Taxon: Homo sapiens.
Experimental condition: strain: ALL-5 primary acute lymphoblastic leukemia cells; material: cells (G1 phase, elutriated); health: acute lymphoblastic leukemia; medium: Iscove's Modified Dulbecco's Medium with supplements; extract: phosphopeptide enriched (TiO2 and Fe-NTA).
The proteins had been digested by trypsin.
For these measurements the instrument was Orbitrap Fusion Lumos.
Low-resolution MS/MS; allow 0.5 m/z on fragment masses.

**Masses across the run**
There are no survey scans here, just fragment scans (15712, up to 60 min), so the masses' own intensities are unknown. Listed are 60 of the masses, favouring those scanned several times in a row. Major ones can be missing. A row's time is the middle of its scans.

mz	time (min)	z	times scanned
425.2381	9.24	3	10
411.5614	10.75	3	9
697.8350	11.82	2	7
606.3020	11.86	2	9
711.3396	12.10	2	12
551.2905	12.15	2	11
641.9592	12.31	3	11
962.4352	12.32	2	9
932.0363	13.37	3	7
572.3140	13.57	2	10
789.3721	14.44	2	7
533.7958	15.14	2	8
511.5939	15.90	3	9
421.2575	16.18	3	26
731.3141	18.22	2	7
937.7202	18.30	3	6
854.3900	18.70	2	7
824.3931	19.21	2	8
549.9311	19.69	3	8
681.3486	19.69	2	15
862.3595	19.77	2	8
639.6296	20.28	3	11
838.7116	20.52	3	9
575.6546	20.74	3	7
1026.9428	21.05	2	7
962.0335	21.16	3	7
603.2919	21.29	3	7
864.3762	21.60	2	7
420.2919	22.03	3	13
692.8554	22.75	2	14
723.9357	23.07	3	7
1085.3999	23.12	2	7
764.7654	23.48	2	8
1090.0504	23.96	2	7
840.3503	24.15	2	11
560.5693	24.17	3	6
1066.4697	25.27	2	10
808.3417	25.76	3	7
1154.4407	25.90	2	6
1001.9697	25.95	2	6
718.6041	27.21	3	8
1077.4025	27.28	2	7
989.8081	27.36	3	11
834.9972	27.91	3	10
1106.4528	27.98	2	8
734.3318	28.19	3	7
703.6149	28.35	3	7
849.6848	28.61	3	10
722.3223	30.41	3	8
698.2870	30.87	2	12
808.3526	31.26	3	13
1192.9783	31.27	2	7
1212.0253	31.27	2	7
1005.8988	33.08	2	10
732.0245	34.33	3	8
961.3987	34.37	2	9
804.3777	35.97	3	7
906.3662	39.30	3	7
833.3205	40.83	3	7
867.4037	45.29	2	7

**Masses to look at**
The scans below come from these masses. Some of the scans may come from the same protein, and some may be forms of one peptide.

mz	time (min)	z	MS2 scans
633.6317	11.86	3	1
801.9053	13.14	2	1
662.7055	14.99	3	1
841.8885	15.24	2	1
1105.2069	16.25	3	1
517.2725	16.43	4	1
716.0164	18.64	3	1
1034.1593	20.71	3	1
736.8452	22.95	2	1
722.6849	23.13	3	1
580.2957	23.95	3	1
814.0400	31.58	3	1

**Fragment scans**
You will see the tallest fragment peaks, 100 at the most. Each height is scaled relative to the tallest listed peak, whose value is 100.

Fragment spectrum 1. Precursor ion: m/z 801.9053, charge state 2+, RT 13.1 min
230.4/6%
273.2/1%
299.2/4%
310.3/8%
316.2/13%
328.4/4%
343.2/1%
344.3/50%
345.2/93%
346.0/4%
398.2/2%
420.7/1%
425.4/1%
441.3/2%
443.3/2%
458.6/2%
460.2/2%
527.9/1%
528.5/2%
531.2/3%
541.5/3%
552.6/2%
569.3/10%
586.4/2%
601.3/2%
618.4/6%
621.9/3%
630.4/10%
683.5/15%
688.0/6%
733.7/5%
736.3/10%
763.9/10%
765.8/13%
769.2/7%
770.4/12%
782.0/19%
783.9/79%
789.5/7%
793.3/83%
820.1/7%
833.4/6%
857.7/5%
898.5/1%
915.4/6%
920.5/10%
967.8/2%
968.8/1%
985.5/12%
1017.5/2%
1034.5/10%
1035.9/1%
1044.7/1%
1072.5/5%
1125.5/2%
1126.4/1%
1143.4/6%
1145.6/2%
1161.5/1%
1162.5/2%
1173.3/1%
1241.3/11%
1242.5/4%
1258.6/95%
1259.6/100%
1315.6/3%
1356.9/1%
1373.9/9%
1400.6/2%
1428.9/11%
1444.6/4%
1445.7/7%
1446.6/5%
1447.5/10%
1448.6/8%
Candidate peptides:
- [TMT6plex]-NPQNSSQSADGLR, secure
From: Splicing factor U2AF 35 kDa subunit (U2AF1, Q01081)
Ions assigned: 316.2 is a1 | 344.3 is b1 | 345.2 is y3 | 460.2 is y4 | 531.2 is y5 | 569.3 is b3 | 618.4 is y6 | 630.4 is y12(2+) | 683.5 is b4 | 770.4 is b5 | 793.3 is prec-H2O(2+) | 833.4 is y8 | 920.5 is y9 | 985.5 is b7 | 1017.5 is y10-NH3 | 1034.5 is y10 | 1072.5 is b8 | 1125.5 is b9-H2O | 1126.4 is b9-H2O 13C | 1258.6 is b10 | 1259.6 is y12 | 1315.6 is b11 | 1400.6 is a12 | 1428.9 is b12

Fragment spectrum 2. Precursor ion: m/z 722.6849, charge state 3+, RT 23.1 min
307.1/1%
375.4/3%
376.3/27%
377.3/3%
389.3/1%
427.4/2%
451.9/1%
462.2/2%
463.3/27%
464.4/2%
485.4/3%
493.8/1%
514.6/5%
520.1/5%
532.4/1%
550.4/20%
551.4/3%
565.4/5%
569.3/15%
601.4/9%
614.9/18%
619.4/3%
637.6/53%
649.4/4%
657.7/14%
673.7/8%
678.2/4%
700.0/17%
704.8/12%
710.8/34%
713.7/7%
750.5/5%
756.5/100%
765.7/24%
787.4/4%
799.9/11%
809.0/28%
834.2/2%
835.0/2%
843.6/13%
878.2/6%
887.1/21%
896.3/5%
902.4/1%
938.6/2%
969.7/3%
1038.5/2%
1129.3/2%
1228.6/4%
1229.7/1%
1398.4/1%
Candidate peptides:
- [TMT6plex]-S[Phospho]SVQEEC[Carbamidomethyl]VSTISSSK[TMT6plex], uncertain
- [TMT6plex]-SS[Phospho]VQEEC[Carbamidomethyl]VSTISSSK[TMT6plex], uncertain
The peaks do not settle the modification site.
From: tRNA methyltransferase 10 homolog C (TRMT10C, Q7L0Y3)
Ions assigned (best match): 376.3 is y1 | 377.3 is y1 13C | 463.3 is y2 | 464.4 is y2 13C | 485.4 is b3-H3PO4 | 550.4 is y3 | 551.4 is y3 13C | 614.9 is b8(2+) | 619.4 is y4-H2O | 637.6 is y4 | 649.4 is b9-H2O(2+) | 700.0 is b10-H2O(2+) | 750.5 is y5 | 756.5 is b11-H2O(2+) | 765.7 is b11(2+) | 799.9 is b12-H2O(2+) | 809.0 is b12(2+) | 843.6 is b13-H2O(2+) | 887.1 is b14-H2O(2+) | 938.6 is y7 | 1228.6 is b8 | 1229.7 is b8 13C

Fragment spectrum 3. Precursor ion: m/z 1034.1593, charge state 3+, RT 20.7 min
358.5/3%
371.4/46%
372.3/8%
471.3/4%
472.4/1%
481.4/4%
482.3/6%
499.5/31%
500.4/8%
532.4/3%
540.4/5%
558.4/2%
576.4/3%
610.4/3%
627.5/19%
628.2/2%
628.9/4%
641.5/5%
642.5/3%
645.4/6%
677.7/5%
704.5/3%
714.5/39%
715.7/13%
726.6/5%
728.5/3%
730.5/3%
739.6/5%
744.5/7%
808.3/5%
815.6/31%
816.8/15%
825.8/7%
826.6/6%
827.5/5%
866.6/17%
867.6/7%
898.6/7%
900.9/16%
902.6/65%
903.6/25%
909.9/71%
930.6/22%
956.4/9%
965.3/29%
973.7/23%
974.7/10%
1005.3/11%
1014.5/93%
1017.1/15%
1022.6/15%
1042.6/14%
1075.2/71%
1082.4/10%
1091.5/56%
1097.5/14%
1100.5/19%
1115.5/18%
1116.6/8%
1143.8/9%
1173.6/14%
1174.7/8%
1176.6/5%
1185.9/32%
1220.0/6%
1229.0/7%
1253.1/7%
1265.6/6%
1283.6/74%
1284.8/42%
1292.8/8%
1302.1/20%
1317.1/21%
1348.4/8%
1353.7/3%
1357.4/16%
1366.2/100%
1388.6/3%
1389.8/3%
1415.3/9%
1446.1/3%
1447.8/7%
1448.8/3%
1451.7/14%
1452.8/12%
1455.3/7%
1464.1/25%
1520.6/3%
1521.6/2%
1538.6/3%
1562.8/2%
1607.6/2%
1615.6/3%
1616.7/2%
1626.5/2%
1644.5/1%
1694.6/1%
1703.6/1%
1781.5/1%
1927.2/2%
Candidate peptides:
- [TMT6plex]-QLS[Phospho]TSSDSPAPASSSSQVTASTSQQPVR, uncertain
- [TMT6plex]-QLSTS[Phospho]SDSPAPASSSSQVTASTSQQPVR, outside chance
- [TMT6plex]-QLST[Phospho]SSDSPAPASSSSQVTASTSQQPVR, outside chance
- [TMT6plex]-QLSTSS[Phospho]DSPAPASSSSQVTASTSQQPVR, outside chance
The peaks do not settle the modification site.
From: KAT8 regulatory NSL complex subunit 1 (KANSL1, Q7Z3B3)
Ions assigned (best match): 371.4 is y3 | 372.3 is y3 13C | 471.3 is b2 | 472.4 is b2 13C | 481.4 is y4-H2O | 482.3 is y4-NH3 | 499.5 is y4 | 500.4 is y4 13C | 540.4 is b3-H3PO4 | 627.5 is y5 | 641.5 is b4-H3PO4 | 714.5 is y6 | 715.7 is y6 13C | 728.5 is b5-H3PO4 | 739.6 is b4 | 815.6 is y7 | 816.8 is y7 13C | 825.8 is y16(2+) | 900.9 is b16(2+) or y18-H2O(2+) | 902.6 is y8 | 903.6 is y8 13C | 909.9 is y18(2+) | 930.6 is b7-H3PO4 | 965.3 is b18-H3PO4(2+) | 973.7 is y9 | 974.7 is y9 13C | 1005.3 is b18-H2O(2+) | 1014.5 is b18(2+) | 1091.5 is b20-H2O(2+) | 1097.5 is b8-H2O | 1100.5 is b20(2+) | 1115.5 is b8 | 1116.6 is b8 13C | 1143.8 is b21(2+) | 1173.6 is y11 | 1174.7 is y11 13C | 1283.6 is b10 | 1284.8 is b10 13C | 1292.8 is b24-H2O(2+) | 1302.1 is b24(2+) or y12 | 1317.1 is b25-H3PO4(2+) | 1353.7 is b12-H3PO4 | 1451.7 is b12 | 1452.8 is b12 13C | 1464.1 is b27(2+) | 1538.6 is b13 | 1562.8 is y15

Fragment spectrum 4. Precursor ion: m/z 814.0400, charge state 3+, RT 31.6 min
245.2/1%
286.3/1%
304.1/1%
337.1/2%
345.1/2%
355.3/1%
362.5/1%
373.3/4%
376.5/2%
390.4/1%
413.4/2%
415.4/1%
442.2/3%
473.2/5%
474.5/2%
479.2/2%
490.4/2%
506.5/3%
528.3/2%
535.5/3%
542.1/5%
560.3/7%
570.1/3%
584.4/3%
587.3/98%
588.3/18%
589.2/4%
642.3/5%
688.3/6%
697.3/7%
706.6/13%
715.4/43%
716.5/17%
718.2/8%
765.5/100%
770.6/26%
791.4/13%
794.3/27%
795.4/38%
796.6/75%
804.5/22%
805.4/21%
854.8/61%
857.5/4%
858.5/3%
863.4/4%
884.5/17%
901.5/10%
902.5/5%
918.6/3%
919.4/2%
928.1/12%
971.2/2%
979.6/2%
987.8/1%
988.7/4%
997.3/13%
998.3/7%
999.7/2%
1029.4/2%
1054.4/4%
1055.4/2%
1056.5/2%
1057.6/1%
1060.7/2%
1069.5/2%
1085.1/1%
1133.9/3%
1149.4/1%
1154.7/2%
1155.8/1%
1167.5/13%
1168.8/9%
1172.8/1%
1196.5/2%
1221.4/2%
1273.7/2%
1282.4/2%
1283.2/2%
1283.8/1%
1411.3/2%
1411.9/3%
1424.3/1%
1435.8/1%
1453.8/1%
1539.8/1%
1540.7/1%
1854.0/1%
Candidate peptides:
- [TMT6plex]-C[Carbamidomethyl]ST[Phospho]PELGLDEQSVQPWER, uncertain
- [TMT6plex]-C[Carbamidomethyl]S[Phospho]TPELGLDEQSVQPWER, uncertain
The peaks do not settle the modification site.
From: KAT8 regulatory NSL complex subunit 1 (KANSL1, Q7Z3B3)
Ions assigned (best match): 473.2 is y3-NH3 | 490.4 is y3 | 560.3 is b3-H3PO4 | 584.4 is b8(2+) | 587.3 is y4 | 588.3 is y4 13C | 706.6 is b10(2+) | 715.4 is y5 | 716.5 is y5 13C | 770.6 is b11(2+) | 854.8 is b13-H2O(2+) | 863.4 is b13(2+) | 884.5 is b5 or y7-NH3 | 901.5 is y7 | 902.5 is y7 13C | 918.6 is b14-H2O(2+) | 997.3 is b6 | 998.3 is b6 13C | 1054.4 is b7 | 1055.4 is b7 13C | 1167.5 is b8 | 1273.7 is y10

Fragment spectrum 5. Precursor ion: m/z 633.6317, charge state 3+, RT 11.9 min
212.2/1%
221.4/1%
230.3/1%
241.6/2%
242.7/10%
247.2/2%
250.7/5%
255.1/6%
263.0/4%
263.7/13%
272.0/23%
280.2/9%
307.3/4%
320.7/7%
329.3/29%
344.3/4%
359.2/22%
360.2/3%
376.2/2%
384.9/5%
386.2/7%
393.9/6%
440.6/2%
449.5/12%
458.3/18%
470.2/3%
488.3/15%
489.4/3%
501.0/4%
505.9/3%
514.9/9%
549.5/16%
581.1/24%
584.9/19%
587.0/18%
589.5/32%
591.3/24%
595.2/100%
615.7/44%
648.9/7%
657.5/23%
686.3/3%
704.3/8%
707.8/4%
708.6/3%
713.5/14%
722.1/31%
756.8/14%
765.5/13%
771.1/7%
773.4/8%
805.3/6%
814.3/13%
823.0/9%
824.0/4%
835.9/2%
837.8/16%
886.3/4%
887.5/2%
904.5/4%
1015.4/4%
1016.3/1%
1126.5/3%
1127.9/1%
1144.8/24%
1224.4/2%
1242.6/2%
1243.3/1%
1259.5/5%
Candidate peptides:
- [TMT6plex]-RRDEELS[Phospho]SEESPR, probable
From: Chromatin-remodeling ATPase INO80 (INO80, Q9ULG1)
Ions assigned: 255.1 is y2-NH3 | 272.0 is b2(2+) or y2 | 329.3 is b3(2+) | 359.2 is y3 | 360.2 is y3 13C | 386.2 is b1 | 458.3 is b5(2+) | 470.2 is y4-H2O | 488.3 is y4 | 489.4 is y4 13C | 514.9 is b6(2+) | 549.5 is b7-H3PO4(2+) | 589.5 is b7-H2O(2+) | 657.5 is b3 or b9-H3PO4(2+) | 686.3 is y6-H2O | 704.3 is y6 | 708.6 is y12-H3PO4(2+) | 722.1 is b10-H3PO4(2+) | 765.5 is b11-H3PO4(2+) | 771.1 is b10(2+) | 773.4 is y7-H3PO4 | 814.3 is b12-H3PO4(2+) or b11(2+) | 886.3 is y8-H3PO4 | 1015.4 is y9-H3PO4 | 1016.3 is y9-H3PO4 13C | 1242.6 is y10 | 1259.5 is y11-H3PO4

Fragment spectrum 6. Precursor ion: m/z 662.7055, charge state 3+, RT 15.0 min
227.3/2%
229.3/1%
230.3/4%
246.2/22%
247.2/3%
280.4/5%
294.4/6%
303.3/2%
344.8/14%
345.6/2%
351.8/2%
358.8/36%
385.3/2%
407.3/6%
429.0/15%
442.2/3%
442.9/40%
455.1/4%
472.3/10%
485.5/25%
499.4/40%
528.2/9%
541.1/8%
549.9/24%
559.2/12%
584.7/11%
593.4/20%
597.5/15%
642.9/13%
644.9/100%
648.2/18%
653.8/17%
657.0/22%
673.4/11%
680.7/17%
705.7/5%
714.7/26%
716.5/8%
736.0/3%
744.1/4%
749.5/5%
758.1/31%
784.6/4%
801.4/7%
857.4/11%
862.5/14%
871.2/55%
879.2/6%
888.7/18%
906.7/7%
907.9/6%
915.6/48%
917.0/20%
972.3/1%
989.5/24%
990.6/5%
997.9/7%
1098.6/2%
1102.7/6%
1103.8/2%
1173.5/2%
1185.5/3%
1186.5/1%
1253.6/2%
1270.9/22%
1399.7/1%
Candidate peptides:
- [TMT6plex]-K[TMT6plex]EPAITSQNSPEAR, secure
From: Transcription elongation factor A protein 1 (TCEA1, P23193)
Ions assigned: 246.2 is y2 | 280.4 is y5(2+) | 294.4 is b1(2+) | 358.8 is b2(2+) | 407.3 is b3(2+) | 442.9 is b4(2+) | 472.3 is y4 | 499.4 is b5(2+) | 549.9 is b6(2+) | 559.2 is y5 | 584.7 is b7-H2O(2+) | 593.4 is b7(2+) | 657.0 is prec-H2O(3+) | 673.4 is y6 | 705.7 is b9-H2O(2+) | 714.7 is b9(2+) | 716.5 is b2 | 758.1 is b10(2+) | 801.4 is y7 | 871.2 is b12(2+) | 888.7 is y8 | 906.7 is b13(2+) | 989.5 is y9 | 990.6 is y9 13C | 997.9 is b5 | 1102.7 is y10 | 1103.8 is y10 13C | 1270.9 is y12 | 1399.7 is y13

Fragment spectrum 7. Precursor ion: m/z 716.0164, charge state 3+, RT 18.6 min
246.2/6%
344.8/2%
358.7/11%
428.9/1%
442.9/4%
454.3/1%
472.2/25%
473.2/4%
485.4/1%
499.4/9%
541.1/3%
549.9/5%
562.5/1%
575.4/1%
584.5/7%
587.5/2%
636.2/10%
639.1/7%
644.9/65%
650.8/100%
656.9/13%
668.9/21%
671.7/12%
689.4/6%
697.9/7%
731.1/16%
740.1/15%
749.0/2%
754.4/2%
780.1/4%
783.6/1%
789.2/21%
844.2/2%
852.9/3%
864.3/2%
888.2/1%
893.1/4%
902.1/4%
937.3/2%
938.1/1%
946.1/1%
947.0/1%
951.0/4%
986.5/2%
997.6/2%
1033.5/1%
Compared with scan 6, this peptide measures about 159.93 Da heavier. Recurring here: that scan's b2(2+), b4(2+), b5(2+), b6(2+), y2 and y4. Moved by the same mass, divided by the ion's charge: scan 6's b12(2+) to 951.0, b13(2+) to 986.5.
Candidate peptides:
- [TMT6plex]-K[TMT6plex]EPAITS[Phospho]QNS[Phospho]PEAR, probable
From: Transcription elongation factor A protein 1 (TCEA1, P23193)
Ions assigned: 246.2 is y2 | 358.7 is b2(2+) | 442.9 is b4(2+) | 472.2 is y4 | 473.2 is y4 13C | 499.4 is b5(2+) | 549.9 is b6(2+) | 584.5 is b7-H3PO4(2+) | 639.1 is y5 | 789.2 is b10-H3PO4(2+) | 902.1 is b12-H3PO4(2+) | 951.0 is b12(2+) | 986.5 is b13(2+)

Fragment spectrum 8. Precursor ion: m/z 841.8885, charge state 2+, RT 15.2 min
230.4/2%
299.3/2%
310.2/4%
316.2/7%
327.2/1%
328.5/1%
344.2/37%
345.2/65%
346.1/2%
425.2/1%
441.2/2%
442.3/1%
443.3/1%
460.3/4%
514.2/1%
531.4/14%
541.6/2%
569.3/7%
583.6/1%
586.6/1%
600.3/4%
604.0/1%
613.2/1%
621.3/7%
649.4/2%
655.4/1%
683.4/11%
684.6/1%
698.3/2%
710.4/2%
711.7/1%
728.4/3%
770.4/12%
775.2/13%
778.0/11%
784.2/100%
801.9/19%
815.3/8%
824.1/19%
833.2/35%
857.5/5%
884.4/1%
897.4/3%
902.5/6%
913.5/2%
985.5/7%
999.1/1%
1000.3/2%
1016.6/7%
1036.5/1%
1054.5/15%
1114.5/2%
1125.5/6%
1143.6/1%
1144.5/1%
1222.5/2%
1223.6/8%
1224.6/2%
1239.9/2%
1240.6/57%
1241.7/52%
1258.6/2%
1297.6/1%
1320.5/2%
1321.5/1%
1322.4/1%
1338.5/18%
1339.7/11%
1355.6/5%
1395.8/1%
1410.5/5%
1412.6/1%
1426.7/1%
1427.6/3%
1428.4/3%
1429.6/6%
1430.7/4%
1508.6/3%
Against scan 1, this peptide measures about 79.97 Da heavier. Shared peaks include scan 1's b1, b3, b4, b5, b7, y3, y4 and y5. Moved by the same mass: that scan's b10 to 1338.5, b12 to 1508.6, y9 to 1000.3.
Candidate peptides:
- [TMT6plex]-NPQNSSQS[Phospho]ADGLR, secure
From: Splicing factor U2AF 35 kDa subunit (U2AF1, Q01081)
Ions assigned: 316.2 is a1 | 344.2 is b1 | 345.2 is y3 | 460.3 is y4 | 531.4 is y5 | 569.3 is b3 | 600.3 is y6-H3PO4 | 621.3 is y12-H3PO4(2+) | 683.4 is b4 | 684.6 is b4 13C | 728.4 is y7-H3PO4 | 770.4 is b5 | 815.3 is y8-H3PO4 | 833.2 is prec-H2O(2+) | 857.5 is b6 | 902.5 is y9-H3PO4 | 985.5 is b7 | 1000.3 is y9 | 1016.6 is y10-H3PO4 | 1054.5 is b8-H3PO4 | 1125.5 is b9-H3PO4 | 1144.5 is y11-H3PO4 | 1223.6 is b9 | 1240.6 is b10-H3PO4 | 1297.6 is b11-H3PO4 | 1338.5 is b10 | 1508.6 is b12

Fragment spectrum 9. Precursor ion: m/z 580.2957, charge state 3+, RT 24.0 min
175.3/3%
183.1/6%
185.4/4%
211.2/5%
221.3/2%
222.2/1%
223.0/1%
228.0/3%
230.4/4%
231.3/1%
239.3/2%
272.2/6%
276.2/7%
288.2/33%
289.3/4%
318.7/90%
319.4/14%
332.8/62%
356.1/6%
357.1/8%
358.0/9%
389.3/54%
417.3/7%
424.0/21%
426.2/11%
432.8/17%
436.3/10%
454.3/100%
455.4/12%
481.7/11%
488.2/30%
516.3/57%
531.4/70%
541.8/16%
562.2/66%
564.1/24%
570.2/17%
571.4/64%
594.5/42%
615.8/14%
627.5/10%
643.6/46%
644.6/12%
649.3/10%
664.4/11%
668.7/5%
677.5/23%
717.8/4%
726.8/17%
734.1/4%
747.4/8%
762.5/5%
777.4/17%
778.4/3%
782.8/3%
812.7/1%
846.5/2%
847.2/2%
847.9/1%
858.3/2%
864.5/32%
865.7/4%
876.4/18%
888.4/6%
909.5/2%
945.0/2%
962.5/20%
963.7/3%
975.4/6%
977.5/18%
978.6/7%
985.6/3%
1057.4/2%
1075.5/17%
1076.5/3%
Candidate peptides:
- [TMT6plex]-SHPLLSQS[Phospho]YELR, secure
From: KAT8 regulatory NSL complex subunit 1 (KANSL1, Q7Z3B3)
Ions assigned: 276.2 is b3(2+) | 288.2 is y2 | 332.8 is b4(2+) | 389.3 is b5(2+) or y6-H3PO4(2+) | 417.3 is y3 | 424.0 is b6-H2O(2+) | 426.2 is a2 | 432.8 is b6(2+) or y7-H3PO4(2+) | 436.3 is b2-H2O | 454.3 is b2 | 455.4 is b2 13C | 481.7 is y7(2+) | 531.4 is b8-H3PO4(2+) | 571.4 is b8-H2O(2+) | 594.5 is y10-H3PO4(2+) or y9(2+) | 643.6 is y10(2+) | 649.3 is y5-H3PO4 | 664.4 is b4 | 677.5 is b10-H3PO4(2+) | 726.8 is b10(2+) | 734.1 is b11-H3PO4(2+) | 747.4 is y5 | 777.4 is b5 or y6-H3PO4 | 782.8 is b11(2+) | 846.5 is b6-H2O | 864.5 is b6 | 865.7 is b6 13C | 962.5 is y7 | 963.7 is y7 13C | 977.5 is y8-H3PO4 | 978.6 is y8-H3PO4 13C | 1075.5 is y8 | 1076.5 is y8 13C

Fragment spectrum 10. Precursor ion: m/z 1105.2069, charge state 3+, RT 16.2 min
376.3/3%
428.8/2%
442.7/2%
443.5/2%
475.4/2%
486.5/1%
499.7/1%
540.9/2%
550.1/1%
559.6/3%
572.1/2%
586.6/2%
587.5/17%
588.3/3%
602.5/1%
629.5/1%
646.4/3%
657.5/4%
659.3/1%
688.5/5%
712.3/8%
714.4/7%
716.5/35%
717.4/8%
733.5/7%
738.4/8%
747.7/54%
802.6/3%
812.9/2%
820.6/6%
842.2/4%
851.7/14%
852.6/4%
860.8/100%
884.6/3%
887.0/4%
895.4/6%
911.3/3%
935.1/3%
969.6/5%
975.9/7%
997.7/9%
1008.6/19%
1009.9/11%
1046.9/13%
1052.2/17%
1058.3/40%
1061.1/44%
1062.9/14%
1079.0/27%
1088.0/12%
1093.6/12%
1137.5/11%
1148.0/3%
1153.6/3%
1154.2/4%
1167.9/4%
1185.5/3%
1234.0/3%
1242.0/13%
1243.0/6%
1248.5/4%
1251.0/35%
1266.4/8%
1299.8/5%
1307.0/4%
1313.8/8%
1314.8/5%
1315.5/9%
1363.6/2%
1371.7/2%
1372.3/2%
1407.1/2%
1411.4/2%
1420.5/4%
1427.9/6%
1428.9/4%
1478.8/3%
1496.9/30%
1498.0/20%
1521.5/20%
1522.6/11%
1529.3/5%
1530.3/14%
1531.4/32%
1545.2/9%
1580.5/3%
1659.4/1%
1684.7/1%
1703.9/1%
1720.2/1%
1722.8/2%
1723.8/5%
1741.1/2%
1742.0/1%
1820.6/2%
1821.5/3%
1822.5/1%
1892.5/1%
Compared with scan 6, this peptide measures about 1327.50 Da heavier. Shared peaks include scan 6's b2, b5 and b9(2+).
Candidate peptides:
- [TMT6plex]-K[TMT6plex]EPAITSQNS[Phospho]PEAREESTSSGNVSNR, secure
From: Transcription elongation factor A protein 1 (TCEA1, P23193)
Ions assigned: 376.3 is y3 | 559.6 is a1 | 587.5 is b1 | 588.3 is b1 13C | 646.4 is y6 | 657.5 is b8(2+) | 688.5 is a2 | 714.4 is b9(2+) | 716.5 is b2 | 717.4 is b2 13C | 733.5 is y7 | 738.4 is y14-H2O(2+) | 747.7 is y14(2+) | 851.7 is y16-H2O(2+) | 860.8 is y16(2+) | 884.6 is b4 | 975.9 is b14-H3PO4(2+) | 997.7 is b5 | 1008.6 is y10 | 1137.5 is y11 | 1148.0 is b17-H3PO4(2+) | 1153.6 is b16(2+) | 1242.0 is y23-H2O(2+) or b19-H3PO4(2+) | 1248.5 is y12-H2O | 1251.0 is y23(2+) | 1266.4 is y12 | 1299.8 is y24(2+) | 1313.8 is b8 | 1314.8 is b8 13C | 1315.5 is y25-H3PO4(2+) | 1427.9 is b9 | 1428.9 is b9 13C | 1496.9 is b10-H3PO4 | 1498.0 is b10-H3PO4 13C | 1521.5 is b25-H3PO4(2+)

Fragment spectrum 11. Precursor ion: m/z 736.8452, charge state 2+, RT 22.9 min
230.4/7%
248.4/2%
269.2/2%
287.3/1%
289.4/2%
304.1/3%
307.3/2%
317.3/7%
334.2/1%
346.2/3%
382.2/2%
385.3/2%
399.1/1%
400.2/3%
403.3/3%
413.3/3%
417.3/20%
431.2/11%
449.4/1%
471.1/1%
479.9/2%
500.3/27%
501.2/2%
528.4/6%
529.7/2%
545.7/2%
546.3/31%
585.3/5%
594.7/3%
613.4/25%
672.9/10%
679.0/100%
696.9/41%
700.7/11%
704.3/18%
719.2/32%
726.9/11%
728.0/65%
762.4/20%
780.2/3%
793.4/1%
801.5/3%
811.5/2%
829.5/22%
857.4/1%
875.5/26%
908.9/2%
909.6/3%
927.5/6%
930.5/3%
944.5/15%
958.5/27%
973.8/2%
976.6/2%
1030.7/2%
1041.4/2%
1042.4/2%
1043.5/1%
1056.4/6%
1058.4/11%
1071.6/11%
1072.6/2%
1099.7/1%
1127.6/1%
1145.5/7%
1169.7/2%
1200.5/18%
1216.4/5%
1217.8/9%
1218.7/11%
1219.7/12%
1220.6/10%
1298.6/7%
Candidate peptides:
- [TMT6plex]-SNS[Phospho]ISEELER, secure
From: KAT8 regulatory NSL complex subunit 1 (KANSL1, Q7Z3B3)
Ions assigned: 304.1 is y2 | 317.3 is b1 | 400.2 is y3-NH3 | 403.3 is a2 | 413.3 is b2-H2O | 417.3 is y3 | 431.2 is b2 | 500.3 is b3-H3PO4 | 501.2 is b3-H3PO4 13C | 528.4 is y4-H2O | 546.3 is y4 | 613.4 is b4-H3PO4 | 728.0 is prec-H2O(2+) | 762.4 is y6 | 780.2 is b5-H2O | 829.5 is b6-H3PO4 | 875.5 is y7 | 927.5 is b6 | 944.5 is y8-H3PO4 | 958.5 is b7-H3PO4 | 1056.4 is b7 | 1058.4 is y9-H3PO4 | 1071.6 is b8-H3PO4 | 1072.6 is b8-H3PO4 13C | 1200.5 is b9-H3PO4 | 1298.6 is b9

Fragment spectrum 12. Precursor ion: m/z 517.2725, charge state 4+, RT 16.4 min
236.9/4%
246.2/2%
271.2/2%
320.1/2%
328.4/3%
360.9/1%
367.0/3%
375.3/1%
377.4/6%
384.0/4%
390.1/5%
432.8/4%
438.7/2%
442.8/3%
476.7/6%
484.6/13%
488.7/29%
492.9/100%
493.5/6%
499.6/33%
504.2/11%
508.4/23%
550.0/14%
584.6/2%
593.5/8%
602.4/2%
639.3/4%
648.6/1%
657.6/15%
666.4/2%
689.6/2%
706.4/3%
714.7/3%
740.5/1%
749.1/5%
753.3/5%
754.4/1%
Compared with scan 7, the neutral mass is about 79.97 Da lighter. Recurring here: that scan's b4(2+), b5(2+), b6(2+), y2 and y5.
Candidate peptides:
- [TMT6plex]-K[TMT6plex]EPAITSQNS[Phospho]PEAR, secure
From: Transcription elongation factor A protein 1 (TCEA1, P23193)
Ions assigned: 246.2 is y2 | 328.4 is y6-H3PO4(2+) | 377.4 is y6(2+) | 442.8 is b4(2+) | 484.6 is y8(2+) | 492.9 is prec-H3PO4(4+) | 499.6 is b5(2+) | 550.0 is b6(2+) | 593.5 is b7(2+) | 639.3 is y5 | 657.6 is b8(2+) | 714.7 is b9(2+) | 749.1 is b10-H3PO4(2+) | 753.3 is y6 | 754.4 is y6 13C

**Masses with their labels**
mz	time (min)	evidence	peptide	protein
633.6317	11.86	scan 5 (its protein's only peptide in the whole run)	[TMT6plex]-RRDEELS[Phospho]SEESPR	INO80 (rests on one peptide)
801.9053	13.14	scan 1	[TMT6plex]-NPQNSSQSADGLR	U2AF1
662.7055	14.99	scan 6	[TMT6plex]-K[TMT6plex]EPAITSQNSPEAR	TCEA1
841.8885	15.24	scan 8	[TMT6plex]-NPQNSSQS[Phospho]ADGLR	U2AF1
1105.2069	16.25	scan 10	[TMT6plex]-K[TMT6plex]EPAITSQNS[Phospho]PEAREESTSSGNVSNR	TCEA1
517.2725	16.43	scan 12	[TMT6plex]-K[TMT6plex]EPAITSQNS[Phospho]PEAR	TCEA1
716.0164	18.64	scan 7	[TMT6plex]-K[TMT6plex]EPAITS[Phospho]QNS[Phospho]PEAR	TCEA1
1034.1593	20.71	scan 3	[TMT6plex]-QLS[Phospho]TSSDSPAPASSSSQVTASTSQQPVR (site uncertain)	KANSL1
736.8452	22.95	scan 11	[TMT6plex]-SNS[Phospho]ISEELER	KANSL1
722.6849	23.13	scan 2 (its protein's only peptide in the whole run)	[TMT6plex]-S[Phospho]SVQEEC[Carbamidomethyl]VSTISSSK[TMT6plex] (site uncertain)	TRMT10C (rests on one peptide)
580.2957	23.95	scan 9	[TMT6plex]-SHPLLSQS[Phospho]YELR	KANSL1
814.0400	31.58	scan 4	[TMT6plex]-C[Carbamidomethyl]ST[Phospho]PELGLDEQSVQPWER (site uncertain)	KANSL1

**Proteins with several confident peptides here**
- Scans 3, 4, 9 and 11: 4 peptides of KAT8 regulatory NSL complex subunit 1 (KANSL1, Q7Z3B3). These scans cover residues 110-121, 373-382, 825-852 and 1020-1037 of its 1105 residues.
- Scans 6, 7, 10 and 12: 2 peptides of Transcription elongation factor A protein 1 (TCEA1, P23193). These scans cover residues 91-116 of its 301 residues.